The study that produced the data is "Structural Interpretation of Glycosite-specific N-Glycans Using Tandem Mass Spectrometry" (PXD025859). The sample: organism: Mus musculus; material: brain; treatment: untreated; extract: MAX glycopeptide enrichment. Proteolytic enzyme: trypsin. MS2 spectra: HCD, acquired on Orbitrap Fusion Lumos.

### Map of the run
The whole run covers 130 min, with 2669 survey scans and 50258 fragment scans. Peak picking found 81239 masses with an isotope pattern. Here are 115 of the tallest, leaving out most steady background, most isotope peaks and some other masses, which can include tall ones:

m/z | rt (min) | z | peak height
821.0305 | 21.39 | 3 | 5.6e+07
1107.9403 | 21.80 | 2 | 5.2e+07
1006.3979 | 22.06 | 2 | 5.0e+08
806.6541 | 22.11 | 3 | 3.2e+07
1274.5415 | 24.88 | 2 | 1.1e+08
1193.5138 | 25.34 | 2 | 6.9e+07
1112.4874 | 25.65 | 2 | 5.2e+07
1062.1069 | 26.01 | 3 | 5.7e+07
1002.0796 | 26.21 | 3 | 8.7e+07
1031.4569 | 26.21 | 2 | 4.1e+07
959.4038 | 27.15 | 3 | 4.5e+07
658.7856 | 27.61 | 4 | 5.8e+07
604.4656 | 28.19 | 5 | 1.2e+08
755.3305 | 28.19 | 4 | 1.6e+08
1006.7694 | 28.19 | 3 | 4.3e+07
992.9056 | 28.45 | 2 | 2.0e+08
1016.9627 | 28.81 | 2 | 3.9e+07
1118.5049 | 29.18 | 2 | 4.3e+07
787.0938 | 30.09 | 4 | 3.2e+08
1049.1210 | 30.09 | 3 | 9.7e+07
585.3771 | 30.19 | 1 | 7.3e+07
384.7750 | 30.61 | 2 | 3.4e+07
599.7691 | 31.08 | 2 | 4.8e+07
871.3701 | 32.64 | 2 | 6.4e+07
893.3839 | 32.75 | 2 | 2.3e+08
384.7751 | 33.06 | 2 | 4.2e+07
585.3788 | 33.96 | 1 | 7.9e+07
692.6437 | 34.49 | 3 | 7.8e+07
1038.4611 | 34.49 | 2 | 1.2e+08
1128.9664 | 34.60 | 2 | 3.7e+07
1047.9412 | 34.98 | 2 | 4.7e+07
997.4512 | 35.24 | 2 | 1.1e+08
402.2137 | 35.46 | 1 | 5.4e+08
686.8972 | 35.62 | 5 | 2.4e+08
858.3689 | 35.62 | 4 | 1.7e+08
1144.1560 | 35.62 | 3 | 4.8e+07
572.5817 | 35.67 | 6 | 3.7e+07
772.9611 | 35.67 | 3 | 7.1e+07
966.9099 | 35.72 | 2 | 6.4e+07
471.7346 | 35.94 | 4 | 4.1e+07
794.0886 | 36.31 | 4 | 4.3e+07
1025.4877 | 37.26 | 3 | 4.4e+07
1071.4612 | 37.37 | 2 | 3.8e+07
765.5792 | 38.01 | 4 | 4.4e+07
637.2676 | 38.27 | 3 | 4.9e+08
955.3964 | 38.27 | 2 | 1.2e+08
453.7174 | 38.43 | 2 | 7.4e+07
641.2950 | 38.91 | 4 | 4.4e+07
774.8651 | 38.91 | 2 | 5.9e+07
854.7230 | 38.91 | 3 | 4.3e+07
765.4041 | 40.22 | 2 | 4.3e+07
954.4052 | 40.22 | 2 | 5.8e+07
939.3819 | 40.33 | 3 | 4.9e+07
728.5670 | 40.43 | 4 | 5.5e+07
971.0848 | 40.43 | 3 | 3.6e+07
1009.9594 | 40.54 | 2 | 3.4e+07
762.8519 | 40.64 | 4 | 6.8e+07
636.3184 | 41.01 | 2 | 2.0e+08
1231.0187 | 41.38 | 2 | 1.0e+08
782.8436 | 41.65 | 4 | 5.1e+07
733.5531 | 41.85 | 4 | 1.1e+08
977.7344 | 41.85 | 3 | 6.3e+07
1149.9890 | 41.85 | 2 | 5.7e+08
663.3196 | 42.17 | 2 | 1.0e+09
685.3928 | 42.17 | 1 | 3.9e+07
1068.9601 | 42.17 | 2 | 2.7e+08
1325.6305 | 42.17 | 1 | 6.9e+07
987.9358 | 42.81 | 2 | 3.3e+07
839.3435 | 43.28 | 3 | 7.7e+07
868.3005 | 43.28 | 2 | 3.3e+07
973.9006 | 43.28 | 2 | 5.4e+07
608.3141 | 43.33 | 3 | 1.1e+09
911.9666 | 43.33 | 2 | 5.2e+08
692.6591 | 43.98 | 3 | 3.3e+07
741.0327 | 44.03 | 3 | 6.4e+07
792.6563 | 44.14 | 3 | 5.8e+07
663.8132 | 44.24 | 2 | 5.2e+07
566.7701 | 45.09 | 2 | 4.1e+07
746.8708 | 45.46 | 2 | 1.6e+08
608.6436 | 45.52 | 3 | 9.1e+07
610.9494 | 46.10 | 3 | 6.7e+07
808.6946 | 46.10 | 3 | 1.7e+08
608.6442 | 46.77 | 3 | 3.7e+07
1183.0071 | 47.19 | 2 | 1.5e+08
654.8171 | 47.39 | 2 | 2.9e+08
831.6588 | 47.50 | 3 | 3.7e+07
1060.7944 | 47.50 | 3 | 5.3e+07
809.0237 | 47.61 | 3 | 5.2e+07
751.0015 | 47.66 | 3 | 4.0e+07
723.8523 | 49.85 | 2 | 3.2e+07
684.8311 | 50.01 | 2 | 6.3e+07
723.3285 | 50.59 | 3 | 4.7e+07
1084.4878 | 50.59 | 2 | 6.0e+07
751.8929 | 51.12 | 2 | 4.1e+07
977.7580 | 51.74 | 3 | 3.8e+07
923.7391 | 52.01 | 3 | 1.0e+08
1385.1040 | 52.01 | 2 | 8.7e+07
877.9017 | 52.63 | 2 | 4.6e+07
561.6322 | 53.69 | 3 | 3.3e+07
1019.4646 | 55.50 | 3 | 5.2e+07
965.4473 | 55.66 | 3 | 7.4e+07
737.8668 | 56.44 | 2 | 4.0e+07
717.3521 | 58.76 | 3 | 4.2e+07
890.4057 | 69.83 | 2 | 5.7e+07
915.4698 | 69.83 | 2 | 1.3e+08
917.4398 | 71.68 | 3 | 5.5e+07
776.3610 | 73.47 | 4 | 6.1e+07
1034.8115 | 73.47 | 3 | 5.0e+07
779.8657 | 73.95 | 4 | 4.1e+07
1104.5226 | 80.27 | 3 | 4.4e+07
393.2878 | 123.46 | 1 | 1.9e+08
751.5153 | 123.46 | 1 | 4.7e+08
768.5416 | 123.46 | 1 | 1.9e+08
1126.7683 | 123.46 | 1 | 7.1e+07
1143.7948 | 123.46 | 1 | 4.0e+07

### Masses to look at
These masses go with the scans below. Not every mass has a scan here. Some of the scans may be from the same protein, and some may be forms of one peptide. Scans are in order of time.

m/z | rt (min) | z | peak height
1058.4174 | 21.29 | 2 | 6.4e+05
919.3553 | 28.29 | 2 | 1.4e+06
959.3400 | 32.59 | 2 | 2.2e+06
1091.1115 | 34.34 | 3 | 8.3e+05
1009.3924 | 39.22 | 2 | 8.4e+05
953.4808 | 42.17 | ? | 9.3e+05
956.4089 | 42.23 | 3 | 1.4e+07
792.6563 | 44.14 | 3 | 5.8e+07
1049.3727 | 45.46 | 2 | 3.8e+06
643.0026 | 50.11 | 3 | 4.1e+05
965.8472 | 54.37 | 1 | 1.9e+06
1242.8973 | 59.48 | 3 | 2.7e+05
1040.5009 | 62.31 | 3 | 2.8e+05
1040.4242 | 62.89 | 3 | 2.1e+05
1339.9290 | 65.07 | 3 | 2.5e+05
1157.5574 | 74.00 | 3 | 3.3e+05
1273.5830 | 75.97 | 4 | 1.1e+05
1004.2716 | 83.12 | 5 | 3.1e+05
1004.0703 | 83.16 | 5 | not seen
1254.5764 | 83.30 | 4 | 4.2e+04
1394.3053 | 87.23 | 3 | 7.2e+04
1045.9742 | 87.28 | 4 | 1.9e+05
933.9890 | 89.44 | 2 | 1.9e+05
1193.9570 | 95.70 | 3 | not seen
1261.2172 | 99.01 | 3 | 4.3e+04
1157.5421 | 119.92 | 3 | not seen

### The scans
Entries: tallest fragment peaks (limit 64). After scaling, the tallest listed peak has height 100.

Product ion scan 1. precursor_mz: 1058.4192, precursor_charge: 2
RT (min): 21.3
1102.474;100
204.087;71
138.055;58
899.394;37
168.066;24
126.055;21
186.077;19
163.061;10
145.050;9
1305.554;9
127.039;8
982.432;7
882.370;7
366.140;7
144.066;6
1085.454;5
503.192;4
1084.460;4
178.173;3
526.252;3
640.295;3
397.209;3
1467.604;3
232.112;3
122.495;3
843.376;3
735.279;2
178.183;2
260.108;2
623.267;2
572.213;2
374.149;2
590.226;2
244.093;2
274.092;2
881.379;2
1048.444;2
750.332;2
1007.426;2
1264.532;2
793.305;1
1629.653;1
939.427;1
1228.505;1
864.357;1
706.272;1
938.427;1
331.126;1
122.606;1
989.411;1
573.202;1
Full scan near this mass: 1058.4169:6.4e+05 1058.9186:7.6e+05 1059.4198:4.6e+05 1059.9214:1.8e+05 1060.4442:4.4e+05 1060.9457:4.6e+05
Identified fragments: 138.055 = oxonium HexNAc fragment, 144.066 = oxonium HexNAc fragment, 168.066 = oxonium HexNAc-2H2O, 186.077 = oxonium HexNAc-H2O, 204.087 = oxonium HexNAc, 232.112 = a2+, 244.093 = int NE, 260.108 = b2+, 331.126 = int NES, 366.140 = oxonium HexHexNAc, 374.149 = b3+, 397.209 = y3+, 503.192 = b4+, 526.252 = y4+, 572.213 = b5-H2O+, 573.202 = b5-NH3+, 590.226 = b5+, 623.267 = y5-NH3+, 640.295 = y5+, 735.279 = b6-H2O+, 899.394 = Y0+, 1102.474 = Y1+, 1305.554 = Y2+, 1467.604 = Y3+, 1629.653 = Y4+
Best match: C(+57.02)VNESYK plus an N-glycan near 1216 Da; its composition is open
Match confidence: 90%
Next best: none found

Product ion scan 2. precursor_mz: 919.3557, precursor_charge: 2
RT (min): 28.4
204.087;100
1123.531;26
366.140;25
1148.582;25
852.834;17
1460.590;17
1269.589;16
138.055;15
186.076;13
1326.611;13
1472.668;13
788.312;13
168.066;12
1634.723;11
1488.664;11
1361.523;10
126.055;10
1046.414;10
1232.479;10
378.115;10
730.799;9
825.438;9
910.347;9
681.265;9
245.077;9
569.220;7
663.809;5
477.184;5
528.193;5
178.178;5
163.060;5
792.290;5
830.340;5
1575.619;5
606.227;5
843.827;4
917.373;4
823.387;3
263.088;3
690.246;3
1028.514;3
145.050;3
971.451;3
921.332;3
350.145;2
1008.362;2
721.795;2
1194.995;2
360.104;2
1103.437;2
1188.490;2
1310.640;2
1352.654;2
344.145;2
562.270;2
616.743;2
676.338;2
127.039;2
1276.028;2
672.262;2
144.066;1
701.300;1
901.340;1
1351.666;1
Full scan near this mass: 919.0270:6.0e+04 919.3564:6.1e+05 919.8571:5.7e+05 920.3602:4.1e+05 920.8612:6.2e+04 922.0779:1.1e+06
Identified fragments: 245.077 = y2-H2O+, 263.088 = y2+, 344.145 = int EVD, 360.104 = y3-H2O+, 378.115 = y3+, 477.184 = y4+, 606.227 = y5+, 616.743 = b14++, 672.262 = b15-H2O++, 681.265 = b15++, 701.300 = b9+, 721.795 = b16-H2O++, 730.799 = b16++, 788.312 = b17++, 792.290 = y7+, 830.340 = b10+, 843.827 = b18-H2O++, 852.834 = b18++, 910.347 = precursor-H2O++, 917.373 = b11+, 921.332 = y8+, 1008.362 = y9+, 1046.414 = b12+, 1103.437 = b13+, 1232.479 = b14+, 1361.523 = b15+, 1460.590 = b16+, 1575.619 = b17+
Best match: RGGGSGGGDESEGEEVDED
Match confidence: 99%
Next best: none found

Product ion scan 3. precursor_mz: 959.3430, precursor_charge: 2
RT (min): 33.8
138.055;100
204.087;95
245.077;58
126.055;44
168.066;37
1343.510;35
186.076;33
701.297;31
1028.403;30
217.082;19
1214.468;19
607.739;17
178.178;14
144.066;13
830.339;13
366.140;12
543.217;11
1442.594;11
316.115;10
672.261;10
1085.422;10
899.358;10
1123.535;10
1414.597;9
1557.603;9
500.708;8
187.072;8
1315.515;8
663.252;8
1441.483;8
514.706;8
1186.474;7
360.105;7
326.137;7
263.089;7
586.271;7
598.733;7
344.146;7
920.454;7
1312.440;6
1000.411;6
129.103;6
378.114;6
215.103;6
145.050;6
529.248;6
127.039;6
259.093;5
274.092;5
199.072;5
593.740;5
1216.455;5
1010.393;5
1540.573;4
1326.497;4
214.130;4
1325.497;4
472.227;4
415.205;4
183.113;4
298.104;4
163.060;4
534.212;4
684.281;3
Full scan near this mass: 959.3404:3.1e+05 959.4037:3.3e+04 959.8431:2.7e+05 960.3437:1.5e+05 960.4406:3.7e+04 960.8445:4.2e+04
Against scan 2, this peptide measures about 79.97 Da heavier. Shared peaks include scan 2's b9+, b10+, y2+ and y3+. Moved by the same mass: scan 2's b14+ to 1312.440, b15+ to 1441.483.
Identified fragments: 214.130 = b2+, 245.077 = y2-H2O+, 263.089 = y2+, 298.104 = int EGE-H2O, 316.115 = int EGE, 326.137 = int EVD-H2O, 344.146 = int EVD, 360.105 = y3-H2O+, 378.114 = y3+, 415.205 = b5+, 472.227 = b6+, 514.706 = b12-H3PO4++, 529.248 = b7+, 543.217 = b13-H3PO4++, 586.271 = b8+, 607.739 = b14-H3PO4++, 672.261 = b15-H3PO4++, 701.297 = b9+, 830.339 = b10+, 899.358 = b11-H3PO4+, 1028.403 = b12-H3PO4+, 1085.422 = b13-H3PO4+, 1214.468 = b14-H3PO4+, 1312.440 = b14+, 1343.510 = b15-H3PO4+, 1441.483 = b15+, 1557.603 = b17-H3PO4+
Best match: RGGGSGGGDES(+79.97)EGEEVDED
Match confidence: 99%
Next best: none found

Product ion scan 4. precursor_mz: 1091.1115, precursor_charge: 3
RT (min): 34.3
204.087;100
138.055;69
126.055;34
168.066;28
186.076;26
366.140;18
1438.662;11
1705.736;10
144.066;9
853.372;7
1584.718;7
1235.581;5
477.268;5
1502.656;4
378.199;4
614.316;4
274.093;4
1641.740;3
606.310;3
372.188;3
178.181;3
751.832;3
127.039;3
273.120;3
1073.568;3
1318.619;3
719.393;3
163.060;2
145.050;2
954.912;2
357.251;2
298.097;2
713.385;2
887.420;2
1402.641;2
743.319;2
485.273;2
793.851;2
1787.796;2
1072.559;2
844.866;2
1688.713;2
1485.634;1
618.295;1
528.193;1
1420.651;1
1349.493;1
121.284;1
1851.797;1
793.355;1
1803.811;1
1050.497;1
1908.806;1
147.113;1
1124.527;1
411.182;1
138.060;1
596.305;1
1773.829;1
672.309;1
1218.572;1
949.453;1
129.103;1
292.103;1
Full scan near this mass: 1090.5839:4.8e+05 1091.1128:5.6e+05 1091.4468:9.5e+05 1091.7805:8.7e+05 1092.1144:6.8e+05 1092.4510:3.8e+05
Identified fragments: 129.103 = y1-H2O+, 138.055 = oxonium HexNAc fragment, 144.066 = oxonium HexNAc fragment, 147.113 = y1+, 168.066 = oxonium HexNAc-2H2O, 186.076 = oxonium HexNAc-H2O, 204.087 = oxonium HexNAc, 298.097 = b2+, 357.251 = y3+, 366.140 = oxonium HexHexNAc, 411.182 = b3+, 528.193 = oxonium Hex2HexNAc, 751.832 = Y0++, 853.372 = Y1++, 954.912 = Y2++, 1502.656 = Y0+, 1705.736 = Y1+, 1851.797 = Y1+Fuc+, 1908.806 = Y2+
Best match: C(+57.02)HLNNSEC(+57.02)MPIK with an N-glycan of about 1769 Da, composition not settled
Match confidence: 90%
Next best: none found

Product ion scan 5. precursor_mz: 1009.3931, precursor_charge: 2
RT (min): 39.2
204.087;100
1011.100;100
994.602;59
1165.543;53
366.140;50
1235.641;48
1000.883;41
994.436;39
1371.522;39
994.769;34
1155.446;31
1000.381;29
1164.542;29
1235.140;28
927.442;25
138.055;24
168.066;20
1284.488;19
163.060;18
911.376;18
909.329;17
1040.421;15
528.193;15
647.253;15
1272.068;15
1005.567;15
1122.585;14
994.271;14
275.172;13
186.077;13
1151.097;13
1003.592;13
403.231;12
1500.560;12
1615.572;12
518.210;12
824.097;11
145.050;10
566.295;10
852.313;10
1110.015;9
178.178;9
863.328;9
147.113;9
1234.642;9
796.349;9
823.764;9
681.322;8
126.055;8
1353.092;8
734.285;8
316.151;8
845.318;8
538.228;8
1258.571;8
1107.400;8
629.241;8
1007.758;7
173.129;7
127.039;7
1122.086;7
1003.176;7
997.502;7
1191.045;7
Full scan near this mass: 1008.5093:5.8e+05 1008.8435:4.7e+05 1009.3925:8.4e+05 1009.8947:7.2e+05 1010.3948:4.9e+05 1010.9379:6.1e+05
Identified fragments: 147.113 = y1+, 173.129 = a2+, 275.172 = y2+, 316.151 = b3+, 403.231 = y3+, 518.210 = b5+, 566.295 = y4+, 629.241 = b6-H2O+, 647.253 = b6+, 681.322 = y5+, 734.285 = b7+, 796.349 = y6+, 845.318 = b8-H2O+, 863.328 = b8+, 909.329 = y15++, 911.376 = y7+, 1000.381 = precursor-H2O++, 1000.883 = precursor-NH3++, 1040.421 = y8+, 1107.400 = b10+, 1155.446 = y9+, 1284.488 = y10+, 1371.522 = y11+, 1500.560 = y12+
Best match: SLDSDESEDEDDDYQQK
Match confidence: 99%
Next best: none found

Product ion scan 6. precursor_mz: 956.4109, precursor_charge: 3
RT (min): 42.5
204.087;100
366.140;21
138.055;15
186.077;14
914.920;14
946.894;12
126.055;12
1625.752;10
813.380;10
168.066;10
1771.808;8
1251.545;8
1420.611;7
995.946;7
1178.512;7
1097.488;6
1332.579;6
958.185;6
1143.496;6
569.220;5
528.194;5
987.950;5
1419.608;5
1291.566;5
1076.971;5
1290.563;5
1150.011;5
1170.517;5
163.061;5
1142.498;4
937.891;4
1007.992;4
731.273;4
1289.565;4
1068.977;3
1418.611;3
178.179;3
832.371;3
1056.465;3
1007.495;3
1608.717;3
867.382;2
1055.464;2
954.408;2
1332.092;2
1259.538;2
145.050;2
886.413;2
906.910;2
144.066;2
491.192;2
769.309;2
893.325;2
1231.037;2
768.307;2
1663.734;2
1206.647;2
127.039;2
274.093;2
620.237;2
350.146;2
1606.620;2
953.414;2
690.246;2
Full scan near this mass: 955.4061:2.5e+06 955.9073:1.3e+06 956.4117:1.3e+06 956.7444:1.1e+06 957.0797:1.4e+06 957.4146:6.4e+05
Identified fragments: -
Best match: unidentified

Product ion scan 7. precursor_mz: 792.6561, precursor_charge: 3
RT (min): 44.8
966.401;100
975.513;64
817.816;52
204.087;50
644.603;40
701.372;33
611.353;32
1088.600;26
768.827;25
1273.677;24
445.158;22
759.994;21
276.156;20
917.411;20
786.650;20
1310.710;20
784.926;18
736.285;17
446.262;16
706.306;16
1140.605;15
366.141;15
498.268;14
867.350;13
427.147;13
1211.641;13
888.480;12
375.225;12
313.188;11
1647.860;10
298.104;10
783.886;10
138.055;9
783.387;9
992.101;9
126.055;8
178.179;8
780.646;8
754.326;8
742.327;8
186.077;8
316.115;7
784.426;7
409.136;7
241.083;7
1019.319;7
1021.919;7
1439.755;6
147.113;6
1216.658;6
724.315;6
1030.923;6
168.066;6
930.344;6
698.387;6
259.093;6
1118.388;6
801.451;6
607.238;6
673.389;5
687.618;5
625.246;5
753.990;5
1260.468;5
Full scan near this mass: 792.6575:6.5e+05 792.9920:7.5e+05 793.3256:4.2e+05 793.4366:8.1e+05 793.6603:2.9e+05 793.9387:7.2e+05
Identified fragments: 298.104 = b3-H2O+, 316.115 = b3+, 427.147 = b4-H2O+, 445.158 = b4+, 625.246 = b6-H2O+, 687.618 = y17+++, 724.315 = b7-H2O+, 736.285 = y12++, 742.327 = b7+, 759.994 = precursor-H3PO4+++, 768.827 = y13-H3PO4++, 786.650 = precursor-H2O+++, 817.816 = y13++, 867.350 = y14++, 917.411 = y16-H3PO4++, 966.401 = y16++, 1021.919 = y17-H2O++, 1030.923 = y17++
Best match: EGEEPTVYSDDEEPKDET(+79.97)AR
Match confidence: 45%
Next best: EGEEPTVYS(+79.97)DEEEPKDESAR (confidence 20%); EGEEPTVYS(+79.97)DDEEPKDETAR (confidence 20%)

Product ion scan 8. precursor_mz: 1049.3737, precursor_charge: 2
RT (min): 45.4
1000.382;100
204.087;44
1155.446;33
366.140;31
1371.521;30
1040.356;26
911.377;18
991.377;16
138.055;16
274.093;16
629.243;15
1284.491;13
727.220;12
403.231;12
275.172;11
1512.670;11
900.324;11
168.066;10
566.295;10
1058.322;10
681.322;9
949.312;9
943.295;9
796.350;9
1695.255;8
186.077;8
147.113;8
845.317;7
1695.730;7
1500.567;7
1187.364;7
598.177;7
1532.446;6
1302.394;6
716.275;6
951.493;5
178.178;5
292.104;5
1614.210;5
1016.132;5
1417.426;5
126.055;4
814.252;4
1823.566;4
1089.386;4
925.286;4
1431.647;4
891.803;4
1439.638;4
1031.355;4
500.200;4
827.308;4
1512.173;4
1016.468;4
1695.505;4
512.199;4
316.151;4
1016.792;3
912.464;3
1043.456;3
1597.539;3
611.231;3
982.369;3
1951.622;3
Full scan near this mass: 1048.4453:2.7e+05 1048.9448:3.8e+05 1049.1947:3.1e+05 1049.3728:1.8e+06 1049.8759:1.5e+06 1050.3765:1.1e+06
Relative to scan 5, the neutral mass is about 79.96 Da heavier. Shared peaks include that scan's y4+, y5+, y6+, y7+, y9+, y10+, y11+ and y12+. Shifted by that mass: scan 5's b5+ to 598.177, b6+ to 727.220, b7+ to 814.252, b8+ to 943.295, b10+ to 1187.364.
Identified fragments: 147.113 = y1+, 275.172 = y2+, 316.151 = b3+, 403.231 = y3+, 500.200 = b5-H3PO4+, 512.199 = y8-NH3++, 566.295 = y4+, 598.177 = b5+, 629.243 = b6-H3PO4+, 681.322 = y5+, 716.275 = b7-H3PO4+, 727.220 = b6+, 796.350 = y6+, 814.252 = b7+, 845.317 = b8-H3PO4+, 891.803 = y14++, 900.324 = y15-H3PO4++, 911.377 = y7+, 925.286 = b8-H2O+, 943.295 = b8+, 949.312 = y15++, 1000.382 = precursor-H3PO4++, 1040.356 = precursor-H2O++, 1058.322 = b9+, 1089.386 = b10-H3PO4+, 1155.446 = y9+, 1187.364 = b10+, 1284.491 = y10+, 1302.394 = b11+, 1371.521 = y11+, 1417.426 = b12+, 1500.567 = y12+, 1532.446 = b13+, 1597.539 = b14-H3PO4+, 1695.505 = b14+, 1823.566 = b15+, 1951.622 = b16+
Best match: SLDS(+79.97)DESEDEDDDYQQK
Match confidence: 99%
Next best: none found

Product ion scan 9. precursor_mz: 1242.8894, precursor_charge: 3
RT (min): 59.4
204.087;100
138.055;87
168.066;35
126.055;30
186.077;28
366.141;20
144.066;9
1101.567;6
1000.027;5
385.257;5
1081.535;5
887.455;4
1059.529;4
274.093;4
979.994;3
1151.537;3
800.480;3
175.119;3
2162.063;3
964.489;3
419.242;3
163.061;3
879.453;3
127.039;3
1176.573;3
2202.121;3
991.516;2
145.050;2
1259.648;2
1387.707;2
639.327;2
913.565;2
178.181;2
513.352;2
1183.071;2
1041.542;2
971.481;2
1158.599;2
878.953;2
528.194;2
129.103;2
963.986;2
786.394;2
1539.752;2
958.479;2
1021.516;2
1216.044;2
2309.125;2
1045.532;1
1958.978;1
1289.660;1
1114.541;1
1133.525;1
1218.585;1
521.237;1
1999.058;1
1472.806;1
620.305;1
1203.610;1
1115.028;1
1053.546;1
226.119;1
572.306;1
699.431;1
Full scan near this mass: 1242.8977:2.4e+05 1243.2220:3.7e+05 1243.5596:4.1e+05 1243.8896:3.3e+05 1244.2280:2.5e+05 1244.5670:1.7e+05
Identified fragments: 129.103 = a2+, 138.055 = oxonium HexNAc fragment, 144.066 = oxonium HexNAc fragment, 168.066 = oxonium HexNAc-2H2O, 175.119 = y1+, 186.077 = oxonium HexNAc-H2O, 204.087 = oxonium HexNAc, 366.141 = oxonium HexHexNAc, 419.242 = y3+, 528.194 = oxonium Hex2HexNAc, 639.327 = y5+, 786.394 = y6+, 958.479 = y8+, 1000.027 = Y0++, 1059.529 = y9+, 1101.567 = Y1++, 1158.599 = y10+, 1259.648 = y11+, 1387.707 = y12+, 1999.058 = Y0+, 2202.121 = Y1+
Best match: VGVNKNQTVTATFGYPFR plus an N-glycan near 1728 Da; its composition is open
Match confidence: 90%
Next best: none found

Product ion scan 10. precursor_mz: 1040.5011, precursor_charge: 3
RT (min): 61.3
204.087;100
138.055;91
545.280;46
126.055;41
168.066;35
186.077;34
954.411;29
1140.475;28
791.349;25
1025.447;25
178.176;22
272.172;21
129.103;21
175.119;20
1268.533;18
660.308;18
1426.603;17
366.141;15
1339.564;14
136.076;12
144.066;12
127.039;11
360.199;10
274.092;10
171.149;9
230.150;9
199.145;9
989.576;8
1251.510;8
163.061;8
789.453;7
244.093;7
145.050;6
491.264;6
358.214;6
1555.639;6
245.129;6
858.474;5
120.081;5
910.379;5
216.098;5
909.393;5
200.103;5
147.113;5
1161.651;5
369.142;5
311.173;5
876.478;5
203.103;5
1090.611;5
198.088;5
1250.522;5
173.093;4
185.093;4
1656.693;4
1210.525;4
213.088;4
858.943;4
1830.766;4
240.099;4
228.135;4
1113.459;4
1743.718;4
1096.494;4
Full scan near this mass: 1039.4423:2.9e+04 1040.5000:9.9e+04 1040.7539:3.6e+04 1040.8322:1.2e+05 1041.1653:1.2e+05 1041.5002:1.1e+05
Identified fragments: 120.081 = imm. F, 136.076 = imm. Y, 175.119 = y1+, 185.093 = b2-H2O+, 203.103 = b2+, 358.214 = int PFI, 360.199 = y3+, 545.280 = y5+, 660.308 = y6+, 789.453 = b7+, 791.349 = y7+, 858.474 = b8-H2O+, 876.478 = b8+, 954.411 = y8+, 989.576 = b9+, 1025.447 = y9+, 1090.611 = b10+, 1140.475 = y10+, 1161.651 = b11+, 1250.522 = y11-H2O+, 1251.510 = y11-NH3+, 1268.533 = y11+, 1339.564 = y12+, 1426.603 = y13+, 1555.639 = y14+, 1656.693 = y15+, 1743.718 = y16+, 1830.766 = y17+
Best match: TTTKPFISITAQSSTESAQDAYMDGQGQR
Match confidence: 99%
Next best: none found

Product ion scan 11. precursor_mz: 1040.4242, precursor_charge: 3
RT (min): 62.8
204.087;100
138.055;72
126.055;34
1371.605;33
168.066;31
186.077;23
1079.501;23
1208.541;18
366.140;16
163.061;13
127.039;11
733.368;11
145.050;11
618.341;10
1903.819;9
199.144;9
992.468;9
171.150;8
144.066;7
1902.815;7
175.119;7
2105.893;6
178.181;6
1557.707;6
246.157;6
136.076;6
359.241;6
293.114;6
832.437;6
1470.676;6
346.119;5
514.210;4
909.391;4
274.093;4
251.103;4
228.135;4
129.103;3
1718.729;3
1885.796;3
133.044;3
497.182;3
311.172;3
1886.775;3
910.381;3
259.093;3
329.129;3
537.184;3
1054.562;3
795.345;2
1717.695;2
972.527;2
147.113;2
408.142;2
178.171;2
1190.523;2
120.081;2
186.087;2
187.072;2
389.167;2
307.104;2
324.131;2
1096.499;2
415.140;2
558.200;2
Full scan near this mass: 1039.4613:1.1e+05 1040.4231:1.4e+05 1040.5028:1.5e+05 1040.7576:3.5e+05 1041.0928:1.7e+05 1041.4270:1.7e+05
Identified fragments: 133.044 = imm. C(cam), 136.076 = imm. Y, 138.055 = oxonium HexNAc fragment, 144.066 = oxonium HexNAc fragment, 168.066 = oxonium HexNAc-2H2O, 175.119 = y1+, 186.077 = oxonium HexNAc-H2O, 186.087 = b2+, 204.087 = oxonium HexNAc, 246.157 = y2+, 293.114 = int YE, 346.119 = b3+, 359.241 = y3+, 366.140 = oxonium HexHexNAc, 415.140 = b4-H2O+, 514.210 = b5-H2O+, 618.341 = y5+, 733.368 = y6+, 832.437 = y7+, 992.468 = y8+, 1079.501 = y9+, 1190.523 = y10-H2O+, 1208.541 = y10+, 1371.605 = y11+, 1470.676 = y12+, 1557.707 = y13+, 1902.815 = Y0+, 1903.819 = Y0+ isotope, 2105.893 = Y1+
Best match: AN(+1216.42)C(+57.02)SVYESC(+57.02)VDC(+57.02)VLAR
Match confidence: 90%
Next best: none found

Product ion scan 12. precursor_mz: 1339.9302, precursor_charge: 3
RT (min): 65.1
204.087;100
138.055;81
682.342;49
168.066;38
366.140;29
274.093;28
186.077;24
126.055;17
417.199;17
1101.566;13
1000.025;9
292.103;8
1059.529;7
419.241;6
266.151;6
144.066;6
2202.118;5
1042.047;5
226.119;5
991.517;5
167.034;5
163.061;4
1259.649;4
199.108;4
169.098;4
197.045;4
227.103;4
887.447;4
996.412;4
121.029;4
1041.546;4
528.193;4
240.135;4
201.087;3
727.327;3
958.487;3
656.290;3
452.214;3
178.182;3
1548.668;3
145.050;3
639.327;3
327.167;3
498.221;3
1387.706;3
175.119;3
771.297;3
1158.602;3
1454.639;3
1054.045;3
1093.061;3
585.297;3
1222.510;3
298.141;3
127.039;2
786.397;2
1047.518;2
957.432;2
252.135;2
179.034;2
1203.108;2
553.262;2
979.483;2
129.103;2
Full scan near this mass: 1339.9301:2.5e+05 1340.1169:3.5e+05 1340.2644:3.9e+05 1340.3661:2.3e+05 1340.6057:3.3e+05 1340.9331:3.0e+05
Identified fragments: 129.103 = a2+, 138.055 = oxonium HexNAc fragment, 144.066 = oxonium HexNAc fragment, 168.066 = oxonium HexNAc-2H2O, 175.119 = y1+, 186.077 = oxonium HexNAc-H2O, 204.087 = oxonium HexNAc, 274.093 = oxonium NeuAc-H2O, 292.103 = oxonium NeuAc, 366.140 = oxonium HexHexNAc, 419.241 = y3+, 528.193 = oxonium Hex2HexNAc, 639.327 = y5+, 786.397 = y6+, 887.447 = y7+, 958.487 = y8+, 1000.025 = Y0++, 1059.529 = y9+, 1101.566 = Y1++, 1158.602 = y10+, 1203.108 = Y2++, 1259.649 = y11+, 1387.706 = y12+, 2202.118 = Y1+
Best match: VGVNKN(+2018.71)QTVTATFGYPFR
Match confidence: 90%
Next best: none found

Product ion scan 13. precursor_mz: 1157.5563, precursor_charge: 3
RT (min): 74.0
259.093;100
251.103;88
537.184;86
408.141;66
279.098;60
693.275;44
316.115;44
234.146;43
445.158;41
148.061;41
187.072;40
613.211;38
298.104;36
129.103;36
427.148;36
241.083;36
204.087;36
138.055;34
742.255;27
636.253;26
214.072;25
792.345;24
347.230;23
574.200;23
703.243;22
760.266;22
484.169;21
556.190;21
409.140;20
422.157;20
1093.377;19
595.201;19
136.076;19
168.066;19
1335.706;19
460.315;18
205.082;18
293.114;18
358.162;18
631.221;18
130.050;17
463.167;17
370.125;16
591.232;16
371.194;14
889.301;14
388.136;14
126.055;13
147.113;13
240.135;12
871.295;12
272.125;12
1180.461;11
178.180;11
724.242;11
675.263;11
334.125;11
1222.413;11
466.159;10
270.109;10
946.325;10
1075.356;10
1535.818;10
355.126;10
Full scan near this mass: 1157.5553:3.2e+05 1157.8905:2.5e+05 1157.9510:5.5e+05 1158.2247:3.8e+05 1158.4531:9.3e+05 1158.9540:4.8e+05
Identified fragments: 241.083 = b2-H2O+, 259.093 = b2+, 298.104 = b3-H2O+, 316.115 = b3+, 358.162 = int EEV, 427.148 = b4-H2O+, 445.158 = b4+, 556.190 = b5-H2O+, 574.200 = b5+, 613.211 = b6-H2O+, 631.221 = b6+, 742.255 = b7-H2O+, 760.266 = b7+, 871.295 = b8-H2O+, 889.301 = b8+
Best match: EEGEEGEEVGLQPRAGKVPPEEGHQSGPEEQR
Match confidence: 60%
Next best: none found

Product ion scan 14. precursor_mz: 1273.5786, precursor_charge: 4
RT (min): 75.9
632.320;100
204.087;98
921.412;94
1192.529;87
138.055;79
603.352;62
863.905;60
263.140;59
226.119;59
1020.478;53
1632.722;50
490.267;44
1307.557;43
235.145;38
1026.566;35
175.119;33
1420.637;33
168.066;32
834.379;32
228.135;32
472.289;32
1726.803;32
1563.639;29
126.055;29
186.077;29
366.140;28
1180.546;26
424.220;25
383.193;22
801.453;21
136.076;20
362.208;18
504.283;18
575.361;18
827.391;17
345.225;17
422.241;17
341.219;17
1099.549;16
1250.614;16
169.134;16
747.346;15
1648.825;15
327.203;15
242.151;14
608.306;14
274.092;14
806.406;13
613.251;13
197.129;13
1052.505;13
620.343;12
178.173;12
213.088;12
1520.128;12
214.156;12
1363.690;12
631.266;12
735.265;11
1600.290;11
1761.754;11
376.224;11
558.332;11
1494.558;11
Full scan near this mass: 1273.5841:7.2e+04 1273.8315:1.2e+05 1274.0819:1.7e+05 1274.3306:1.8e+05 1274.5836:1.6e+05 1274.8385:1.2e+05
Identified fragments: 136.076 = imm. Y, 424.220 = y7++, 632.320 = y10++, 1020.478 = b8-H2O+, 1052.505 = y17++
Best match: WLLC(+57.02)VHDNYRNNPFHNFRHC(+57.02)FC(+57.02)VTQMMYSMVWLC(+57.02)GLQEK
Match confidence: 60%
Next best: EESLSEDSADAHRFEMTEFSQALEEIEGQVVENSSVSEFSGENRR (confidence 10%)

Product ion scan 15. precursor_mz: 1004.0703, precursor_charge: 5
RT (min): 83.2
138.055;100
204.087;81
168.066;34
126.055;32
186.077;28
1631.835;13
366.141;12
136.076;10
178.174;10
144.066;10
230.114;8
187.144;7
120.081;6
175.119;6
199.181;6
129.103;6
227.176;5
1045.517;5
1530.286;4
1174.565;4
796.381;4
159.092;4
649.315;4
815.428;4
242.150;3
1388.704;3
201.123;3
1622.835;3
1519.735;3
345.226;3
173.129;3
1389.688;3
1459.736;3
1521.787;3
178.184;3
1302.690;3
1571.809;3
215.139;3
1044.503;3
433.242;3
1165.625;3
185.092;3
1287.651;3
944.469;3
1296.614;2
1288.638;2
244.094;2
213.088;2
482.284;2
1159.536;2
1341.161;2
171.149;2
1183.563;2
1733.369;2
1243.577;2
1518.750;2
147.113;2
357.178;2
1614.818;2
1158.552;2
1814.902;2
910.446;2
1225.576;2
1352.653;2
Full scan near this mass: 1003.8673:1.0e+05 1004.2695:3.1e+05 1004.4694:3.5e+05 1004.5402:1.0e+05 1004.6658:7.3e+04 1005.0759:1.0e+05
Identified fragments: 120.081 = imm. F, 138.055 = oxonium HexNAc fragment, 144.066 = oxonium HexNAc fragment, 159.092 = imm. W, 168.066 = oxonium HexNAc-2H2O, 173.129 = int LS-CO, 175.119 = y1+, 186.077 = oxonium HexNAc-H2O, 187.144 = int TL-CO, 199.181 = a2+, 201.123 = int LS, 204.087 = oxonium HexNAc, 215.139 = int TL, 227.176 = b2+, 242.150 = int LQ, 244.094 = int QD, 345.226 = y3+, 357.178 = int LQD, 366.141 = oxonium HexHexNAc, 482.284 = y4+, 815.428 = y6+, 944.469 = y7+, 1045.517 = y8+, 1165.625 = b11+, 1174.565 = y9+, 1287.651 = y10+, 1302.690 = b12+, 1388.704 = y11+, 1459.736 = y12+, 1530.286 = Y0++, 1631.835 = Y1++, 1733.369 = Y2++
Best match: ILLQDLSSSAHHLANATLETEWFHGLR, glycosylated (about 1956 Da of glycan, composition uncertain), taking the precursor as the M+1 isotope peak
Match confidence: 90%
Next best: none found

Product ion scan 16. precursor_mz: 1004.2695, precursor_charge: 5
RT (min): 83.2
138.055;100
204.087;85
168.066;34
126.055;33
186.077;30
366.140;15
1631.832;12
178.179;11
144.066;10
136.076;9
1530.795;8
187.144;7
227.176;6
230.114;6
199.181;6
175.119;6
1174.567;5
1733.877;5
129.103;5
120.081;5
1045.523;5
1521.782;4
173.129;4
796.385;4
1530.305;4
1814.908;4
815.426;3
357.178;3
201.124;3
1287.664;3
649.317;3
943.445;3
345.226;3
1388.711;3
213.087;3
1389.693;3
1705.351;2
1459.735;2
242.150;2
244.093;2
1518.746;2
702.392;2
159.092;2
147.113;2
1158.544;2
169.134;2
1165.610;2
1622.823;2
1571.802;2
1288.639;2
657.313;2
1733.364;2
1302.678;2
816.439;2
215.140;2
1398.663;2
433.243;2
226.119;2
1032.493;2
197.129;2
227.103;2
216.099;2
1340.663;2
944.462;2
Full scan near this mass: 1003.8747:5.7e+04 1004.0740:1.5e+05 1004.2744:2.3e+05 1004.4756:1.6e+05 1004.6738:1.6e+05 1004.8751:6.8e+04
Identified fragments: 120.081 = imm. F, 138.055 = oxonium HexNAc fragment, 144.066 = oxonium HexNAc fragment, 159.092 = imm. W, 168.066 = oxonium HexNAc-2H2O, 173.129 = int LS-CO, 175.119 = y1+, 186.077 = oxonium HexNAc-H2O, 187.144 = int TL-CO, 197.129 = int TL-H2O, 199.181 = a2+, 201.124 = int LS, 204.087 = oxonium HexNAc, 215.140 = int TL, 216.099 = int QD-CO, 227.176 = b2+, 242.150 = int LQ, 244.093 = int QD, 345.226 = y3+, 357.178 = int LQD, 366.140 = oxonium HexHexNAc, 815.426 = y6+, 944.462 = y7+, 1045.523 = y8+, 1165.610 = b11+, 1174.567 = y9+, 1287.664 = y10+, 1302.678 = b12+, 1388.711 = y11+, 1459.735 = y12+, 1530.305 = Y0++, 1530.795 = Y0++ isotope, 1631.832 = Y1++, 1733.364 = Y2++, 1733.877 = Y2++ isotope
Best match: ILLQDLSSSAHHLANATLETEWFHGLR with an N-glycan of about 1956 Da, composition not settled, taking the precursor as the M+2 isotope peak
Match confidence: 90%
Next best: none found

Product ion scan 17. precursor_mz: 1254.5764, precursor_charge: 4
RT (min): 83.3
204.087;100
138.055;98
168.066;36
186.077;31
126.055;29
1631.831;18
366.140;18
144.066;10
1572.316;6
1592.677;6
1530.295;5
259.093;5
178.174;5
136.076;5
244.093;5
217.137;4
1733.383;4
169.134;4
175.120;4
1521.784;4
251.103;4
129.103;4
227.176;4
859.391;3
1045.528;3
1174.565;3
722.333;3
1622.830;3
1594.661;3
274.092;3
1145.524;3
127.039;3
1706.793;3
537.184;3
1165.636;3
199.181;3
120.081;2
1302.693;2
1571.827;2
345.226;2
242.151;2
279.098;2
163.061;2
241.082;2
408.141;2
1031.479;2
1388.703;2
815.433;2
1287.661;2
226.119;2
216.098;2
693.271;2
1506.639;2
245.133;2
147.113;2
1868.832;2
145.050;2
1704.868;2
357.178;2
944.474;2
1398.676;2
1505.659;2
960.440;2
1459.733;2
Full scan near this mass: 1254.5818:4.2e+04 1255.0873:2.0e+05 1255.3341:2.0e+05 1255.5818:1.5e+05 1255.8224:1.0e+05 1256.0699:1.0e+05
Identified fragments: 120.081 = imm. F, 138.055 = oxonium HexNAc fragment, 144.066 = oxonium HexNAc fragment, 168.066 = oxonium HexNAc-2H2O, 175.120 = y1+, 186.077 = oxonium HexNAc-H2O, 199.181 = a2+, 204.087 = oxonium HexNAc, 216.098 = int QD-CO, 227.176 = b2+, 242.151 = int LQ, 244.093 = int QD, 345.226 = y3+, 357.178 = int LQD, 366.140 = oxonium HexHexNAc, 815.433 = y6+, 944.474 = y7+, 1045.528 = y8+, 1165.636 = b11+, 1174.565 = y9+, 1287.661 = y10+, 1302.693 = b12+, 1388.703 = y11+, 1459.733 = y12+, 1530.295 = Y0++, 1631.831 = Y1++, 1704.868 = Y1+Fuc++, 1733.383 = Y2++
Best match: ILLQDLSSSAHHLANATLETEWFHGLR with an N-glycan of about 1956 Da, composition not settled
Match confidence: 90%
Next best: none found

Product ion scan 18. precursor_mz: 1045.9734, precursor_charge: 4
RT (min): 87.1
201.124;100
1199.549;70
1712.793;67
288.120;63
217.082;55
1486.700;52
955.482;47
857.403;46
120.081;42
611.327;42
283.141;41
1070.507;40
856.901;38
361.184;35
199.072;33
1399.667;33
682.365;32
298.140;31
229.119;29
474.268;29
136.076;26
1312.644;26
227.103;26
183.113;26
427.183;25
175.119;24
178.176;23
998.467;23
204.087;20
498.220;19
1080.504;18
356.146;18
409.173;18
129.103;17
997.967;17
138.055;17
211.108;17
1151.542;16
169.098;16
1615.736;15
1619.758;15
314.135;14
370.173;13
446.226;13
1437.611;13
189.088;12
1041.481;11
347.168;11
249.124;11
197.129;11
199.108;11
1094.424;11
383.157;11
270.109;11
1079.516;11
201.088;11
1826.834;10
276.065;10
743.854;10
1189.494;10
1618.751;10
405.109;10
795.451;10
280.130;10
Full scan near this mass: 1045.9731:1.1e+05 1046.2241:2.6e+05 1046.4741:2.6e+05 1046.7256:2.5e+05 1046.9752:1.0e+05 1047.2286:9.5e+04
Identified fragments: 120.081 = imm. F, 169.098 = int PA, 175.119 = y1+, 189.088 = int TS, 197.129 = int PV, 199.072 = int SE-H2O, 199.108 = int PE-CO, 201.088 = int EA, 201.124 = a2+, 211.108 = b2-H2O+, 217.082 = int SE, 227.103 = int PE, 229.119 = b2+, 249.124 = int FT, 270.109 = int SEA-H2O, 276.065 = int DC(+57.02), 283.141 = int PAN, 288.120 = int SEA, 298.140 = b3-H2O+, 314.135 = int PES, 361.184 = y3+, 370.173 = int SPAN, 405.109 = int EDC(+57.02), 427.183 = b4-H2O+, 474.268 = y4+, 498.220 = b5-H2O+, 611.327 = y5+, 682.365 = y6+, 743.854 = y13++, 795.451 = y7+, 856.901 = y15++, 857.403 = y15++ isotope, 955.482 = y8+, 997.967 = y18++, 998.467 = y18++ isotope, 1041.481 = y19++, 1070.507 = y9+, 1199.549 = y10+, 1312.644 = y11+, 1399.667 = y12+, 1486.700 = y13+, 1615.736 = y14+, 1712.793 = y15+, 1826.834 = y16+
Best match: EVSEAFTSTGFDC(+57.02)HTSPVFSPANPESSIEDC(+57.02)LAHLGER
Match confidence: 90%
Next best: none found

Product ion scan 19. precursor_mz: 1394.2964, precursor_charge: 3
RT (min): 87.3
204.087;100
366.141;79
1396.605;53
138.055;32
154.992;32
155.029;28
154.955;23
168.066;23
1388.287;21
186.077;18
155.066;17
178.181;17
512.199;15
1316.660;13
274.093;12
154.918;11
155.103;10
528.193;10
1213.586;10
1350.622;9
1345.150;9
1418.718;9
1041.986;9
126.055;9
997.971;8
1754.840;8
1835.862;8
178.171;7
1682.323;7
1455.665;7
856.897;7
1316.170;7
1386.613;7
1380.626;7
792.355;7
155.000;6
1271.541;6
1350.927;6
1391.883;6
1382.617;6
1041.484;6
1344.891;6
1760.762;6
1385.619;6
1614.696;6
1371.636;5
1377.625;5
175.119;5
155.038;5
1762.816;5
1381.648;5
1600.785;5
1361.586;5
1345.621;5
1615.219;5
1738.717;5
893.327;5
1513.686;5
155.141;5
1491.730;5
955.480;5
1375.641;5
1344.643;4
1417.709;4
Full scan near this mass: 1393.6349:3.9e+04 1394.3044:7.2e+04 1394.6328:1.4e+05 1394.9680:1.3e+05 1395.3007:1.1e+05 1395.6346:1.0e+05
The same neutral mass as scan 18, in a different charge state and at about the same time. Recurring here: that scan's y1+, y8+, y15++, y18++ and y19++.
Identified fragments: 175.119 = y1+, 856.897 = y15++, 955.480 = y8+, 997.971 = y18++, 1041.484 = y19++, 1041.986 = y19++ isotope, 1271.541 = b12+, 1375.641 = y25++, 1381.648 = y12-H2O+, 1388.287 = precursor-H2O+++, 1455.665 = y26++, 1615.219 = y29++, 1738.717 = b16-H2O+
Best match: EVSEAFTSTGFDC(+57.02)HTSPVFSPANPESSIEDC(+57.02)LAHLGER
Match confidence: 60%
Next best: none found

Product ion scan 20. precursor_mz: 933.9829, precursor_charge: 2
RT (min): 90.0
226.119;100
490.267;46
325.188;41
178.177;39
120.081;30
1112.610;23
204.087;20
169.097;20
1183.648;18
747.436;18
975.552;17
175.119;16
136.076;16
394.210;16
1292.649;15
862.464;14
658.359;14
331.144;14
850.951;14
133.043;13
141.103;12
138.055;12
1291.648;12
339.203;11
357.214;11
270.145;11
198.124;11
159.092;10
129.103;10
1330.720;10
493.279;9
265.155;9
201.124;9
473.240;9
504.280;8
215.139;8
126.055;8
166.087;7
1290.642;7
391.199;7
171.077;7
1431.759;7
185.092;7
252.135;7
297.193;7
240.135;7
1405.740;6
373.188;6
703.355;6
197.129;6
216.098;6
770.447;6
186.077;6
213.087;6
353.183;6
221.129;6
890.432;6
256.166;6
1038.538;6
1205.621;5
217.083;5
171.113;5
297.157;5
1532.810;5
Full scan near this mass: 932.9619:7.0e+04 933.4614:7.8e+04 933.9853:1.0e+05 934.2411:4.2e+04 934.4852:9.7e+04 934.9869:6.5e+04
Identified fragments: 120.081 = imm. F, 166.087 = y1+, 256.166 = b3+, 265.155 = y2+, 339.203 = b4-H2O+, 357.214 = b4+, 473.240 = y4-NH3+, 490.267 = y4+, 504.280 = b5+, 658.359 = y6+, 890.432 = b9-H2O+
Best match: AAITFSTESLSTPAPQVF
Match confidence: 90%
Next best: none found

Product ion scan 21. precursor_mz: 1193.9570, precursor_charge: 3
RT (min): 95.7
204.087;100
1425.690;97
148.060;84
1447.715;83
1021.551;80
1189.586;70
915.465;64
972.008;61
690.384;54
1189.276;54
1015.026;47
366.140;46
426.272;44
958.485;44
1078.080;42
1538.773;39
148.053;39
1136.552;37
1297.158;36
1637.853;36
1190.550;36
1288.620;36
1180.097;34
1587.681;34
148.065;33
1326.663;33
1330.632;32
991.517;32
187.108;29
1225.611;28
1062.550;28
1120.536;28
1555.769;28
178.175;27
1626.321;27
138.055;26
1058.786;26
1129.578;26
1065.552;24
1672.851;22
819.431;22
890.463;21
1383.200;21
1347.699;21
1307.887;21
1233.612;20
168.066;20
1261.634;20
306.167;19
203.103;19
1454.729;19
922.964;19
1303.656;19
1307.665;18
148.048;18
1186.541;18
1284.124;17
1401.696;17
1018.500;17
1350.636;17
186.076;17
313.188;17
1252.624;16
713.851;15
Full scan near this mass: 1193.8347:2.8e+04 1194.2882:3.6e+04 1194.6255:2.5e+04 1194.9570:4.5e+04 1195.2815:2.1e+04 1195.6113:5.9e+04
Identified fragments: 306.167 = y3+, 313.188 = b3+, 426.272 = b4+, 819.431 = y15++, 1425.690 = y13+, 1454.729 = b15-NH3+, 1538.773 = y14+, 1637.853 = y15+, 1672.851 = b32-NH3++
Best match: LQALPAGQVFNSSTGMQVLVIPSQDDHVLEVSVT
Match confidence: 60%
Next best: none found

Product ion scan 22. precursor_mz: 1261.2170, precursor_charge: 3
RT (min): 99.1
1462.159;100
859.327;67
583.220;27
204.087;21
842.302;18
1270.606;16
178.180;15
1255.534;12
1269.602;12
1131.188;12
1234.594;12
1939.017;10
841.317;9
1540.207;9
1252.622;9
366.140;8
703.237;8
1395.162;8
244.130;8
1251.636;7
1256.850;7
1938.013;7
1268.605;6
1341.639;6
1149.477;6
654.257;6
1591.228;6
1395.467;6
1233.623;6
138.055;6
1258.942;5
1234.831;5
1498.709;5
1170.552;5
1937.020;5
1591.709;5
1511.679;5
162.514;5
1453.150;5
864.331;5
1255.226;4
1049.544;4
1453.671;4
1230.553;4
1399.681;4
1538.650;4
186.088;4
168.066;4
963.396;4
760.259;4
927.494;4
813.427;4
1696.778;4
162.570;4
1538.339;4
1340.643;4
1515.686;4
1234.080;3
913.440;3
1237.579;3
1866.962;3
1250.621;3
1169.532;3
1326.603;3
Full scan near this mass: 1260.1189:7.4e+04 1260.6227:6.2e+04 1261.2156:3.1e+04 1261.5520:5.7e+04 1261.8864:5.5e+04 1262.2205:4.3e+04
Identified fragments: 703.237 = b6+, 760.259 = b7+, 813.427 = y14++, 841.317 = b8-H2O+, 842.302 = b8-NH3+, 859.327 = b8+, 927.494 = y8+, 1131.188 = y30+++, 1169.532 = y31+++, 1234.080 = y21++, 1255.534 = precursor-NH3+++, 1453.150 = y25-H2O++, 1462.159 = y25++, 1511.679 = y26++, 1540.207 = y27++
Best match: DC(+57.02)DPNTGVPDEDGYDDEYVLEDLEVTVSDHIQK
Match confidence: 60%
Next best: none found

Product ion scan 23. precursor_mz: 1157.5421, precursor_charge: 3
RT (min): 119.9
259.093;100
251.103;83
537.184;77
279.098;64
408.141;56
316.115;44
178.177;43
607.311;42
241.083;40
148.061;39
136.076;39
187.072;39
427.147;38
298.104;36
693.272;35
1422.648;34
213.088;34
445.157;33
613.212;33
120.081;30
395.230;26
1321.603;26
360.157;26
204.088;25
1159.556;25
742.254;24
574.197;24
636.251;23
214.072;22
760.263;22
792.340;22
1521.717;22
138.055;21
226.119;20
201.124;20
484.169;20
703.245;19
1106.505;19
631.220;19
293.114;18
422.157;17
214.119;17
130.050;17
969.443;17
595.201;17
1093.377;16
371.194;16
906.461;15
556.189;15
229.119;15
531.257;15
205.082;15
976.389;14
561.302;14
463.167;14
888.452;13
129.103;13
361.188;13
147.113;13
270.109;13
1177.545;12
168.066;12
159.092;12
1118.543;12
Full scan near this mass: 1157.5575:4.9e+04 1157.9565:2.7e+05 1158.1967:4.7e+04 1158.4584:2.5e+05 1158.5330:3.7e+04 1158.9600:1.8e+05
Identified fragments: 241.083 = b2-H2O+, 259.093 = b2+, 298.104 = b3-H2O+, 316.115 = b3+, 427.147 = b4-H2O+, 445.157 = b4+, 556.189 = b5-H2O+, 574.197 = b5+, 613.212 = b6-H2O+, 631.220 = b6+, 742.254 = b7-H2O+, 760.263 = b7+, 1106.505 = y10-H2O+
Best match: EEGEEGEEVGLQPRAGKVPPEEGHQSGPEEQR
Match confidence: 60%
Next best: none found

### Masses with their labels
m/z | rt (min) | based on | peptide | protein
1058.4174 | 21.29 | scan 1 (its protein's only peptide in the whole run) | C(+57.02)VNESYK with an N-glycan of about 1216 Da, composition not settled | Ppt1 (rests on one peptide)
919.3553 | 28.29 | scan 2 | RGGGSGGGDESEGEEVDED | Purb
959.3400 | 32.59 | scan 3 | RGGGSGGGDES(+79.97)EGEEVDED | Purb
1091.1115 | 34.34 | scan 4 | C(+57.02)HLNNSEC(+57.02)MPIK, glycosylated (about 1769 Da of glycan, composition uncertain) | Gpr158
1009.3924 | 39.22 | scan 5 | SLDSDESEDEDDDYQQK | Pdap1
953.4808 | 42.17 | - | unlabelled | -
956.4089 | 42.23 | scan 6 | unlabelled | -
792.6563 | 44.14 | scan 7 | EGEEPTVYSDDEEPKDET(+79.97)AR (only a guess) | Pgrmc1, if the peptide is right
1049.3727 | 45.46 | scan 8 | SLDS(+79.97)DESEDEDDDYQQK | Pdap1
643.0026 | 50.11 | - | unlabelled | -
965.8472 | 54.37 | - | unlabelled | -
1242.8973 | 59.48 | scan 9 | VGVNKNQTVTATFGYPFR plus an N-glycan near 1728 Da; its composition is open | Sypl1
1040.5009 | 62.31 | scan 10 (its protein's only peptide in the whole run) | TTTKPFISITAQSSTESAQDAYMDGQGQR | Dlgap1 (rests on one peptide)
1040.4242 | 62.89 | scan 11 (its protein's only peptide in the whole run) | AN(+1216.42)C(+57.02)SVYESC(+57.02)VDC(+57.02)VLAR | Sema4a (rests on one peptide)
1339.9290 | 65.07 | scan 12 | VGVNKN(+2018.71)QTVTATFGYPFR | Sypl1
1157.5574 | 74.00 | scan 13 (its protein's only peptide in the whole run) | EEGEEGEEVGLQPRAGKVPPEEGHQSGPEEQR (uncertain) | Cracd, if the peptide is right (rests on one peptide)
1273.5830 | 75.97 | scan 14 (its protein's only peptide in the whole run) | WLLC(+57.02)VHDNYRNNPFHNFRHC(+57.02)FC(+57.02)VTQMMYSMVWLC(+57.02)GLQEK (uncertain) | Pde9a, if the peptide is right (rests on one peptide)
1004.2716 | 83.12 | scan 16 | ILLQDLSSSAHHLANATLETEWFHGLR carrying about 1956 Da of N-glycan of unsettled composition, taking the precursor as the M+2 isotope peak | Gpr158
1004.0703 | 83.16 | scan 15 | ILLQDLSSSAHHLANATLETEWFHGLR, glycosylated (about 1956 Da of glycan, composition uncertain), taking the precursor as the M+1 isotope peak | Gpr158
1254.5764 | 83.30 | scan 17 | ILLQDLSSSAHHLANATLETEWFHGLR with an N-glycan of about 1956 Da, composition not settled | Gpr158
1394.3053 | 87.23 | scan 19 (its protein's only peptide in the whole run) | EVSEAFTSTGFDC(+57.02)HTSPVFSPANPESSIEDC(+57.02)LAHLGER (uncertain) | Bcl2l13, if the peptide is right (rests on one peptide)
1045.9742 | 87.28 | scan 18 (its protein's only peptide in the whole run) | EVSEAFTSTGFDC(+57.02)HTSPVFSPANPESSIEDC(+57.02)LAHLGER | Bcl2l13 (rests on one peptide)
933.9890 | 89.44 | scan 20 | AAITFSTESLSTPAPQVF | Gpr158
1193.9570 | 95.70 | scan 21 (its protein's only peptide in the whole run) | LQALPAGQVFNSSTGMQVLVIPSQDDHVLEVSVT (uncertain) | Trappc10, if the peptide is right (rests on one peptide)
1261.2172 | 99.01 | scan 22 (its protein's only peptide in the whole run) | DC(+57.02)DPNTGVPDEDGYDDEYVLEDLEVTVSDHIQK (uncertain) | Copg2, if the peptide is right (rests on one peptide)
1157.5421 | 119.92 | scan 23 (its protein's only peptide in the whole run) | EEGEEGEEVGLQPRAGKVPPEEGHQSGPEEQR (uncertain) | Cracd, if the peptide is right (rests on one peptide)

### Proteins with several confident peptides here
- Scans 4, 15, 16, 17 and 20: 3 peptides of Metabotropic glycine receptor (Gpr158, Q8C419). These scans cover residues 174-191, 201-227 and 330-341 of its 1200 residues.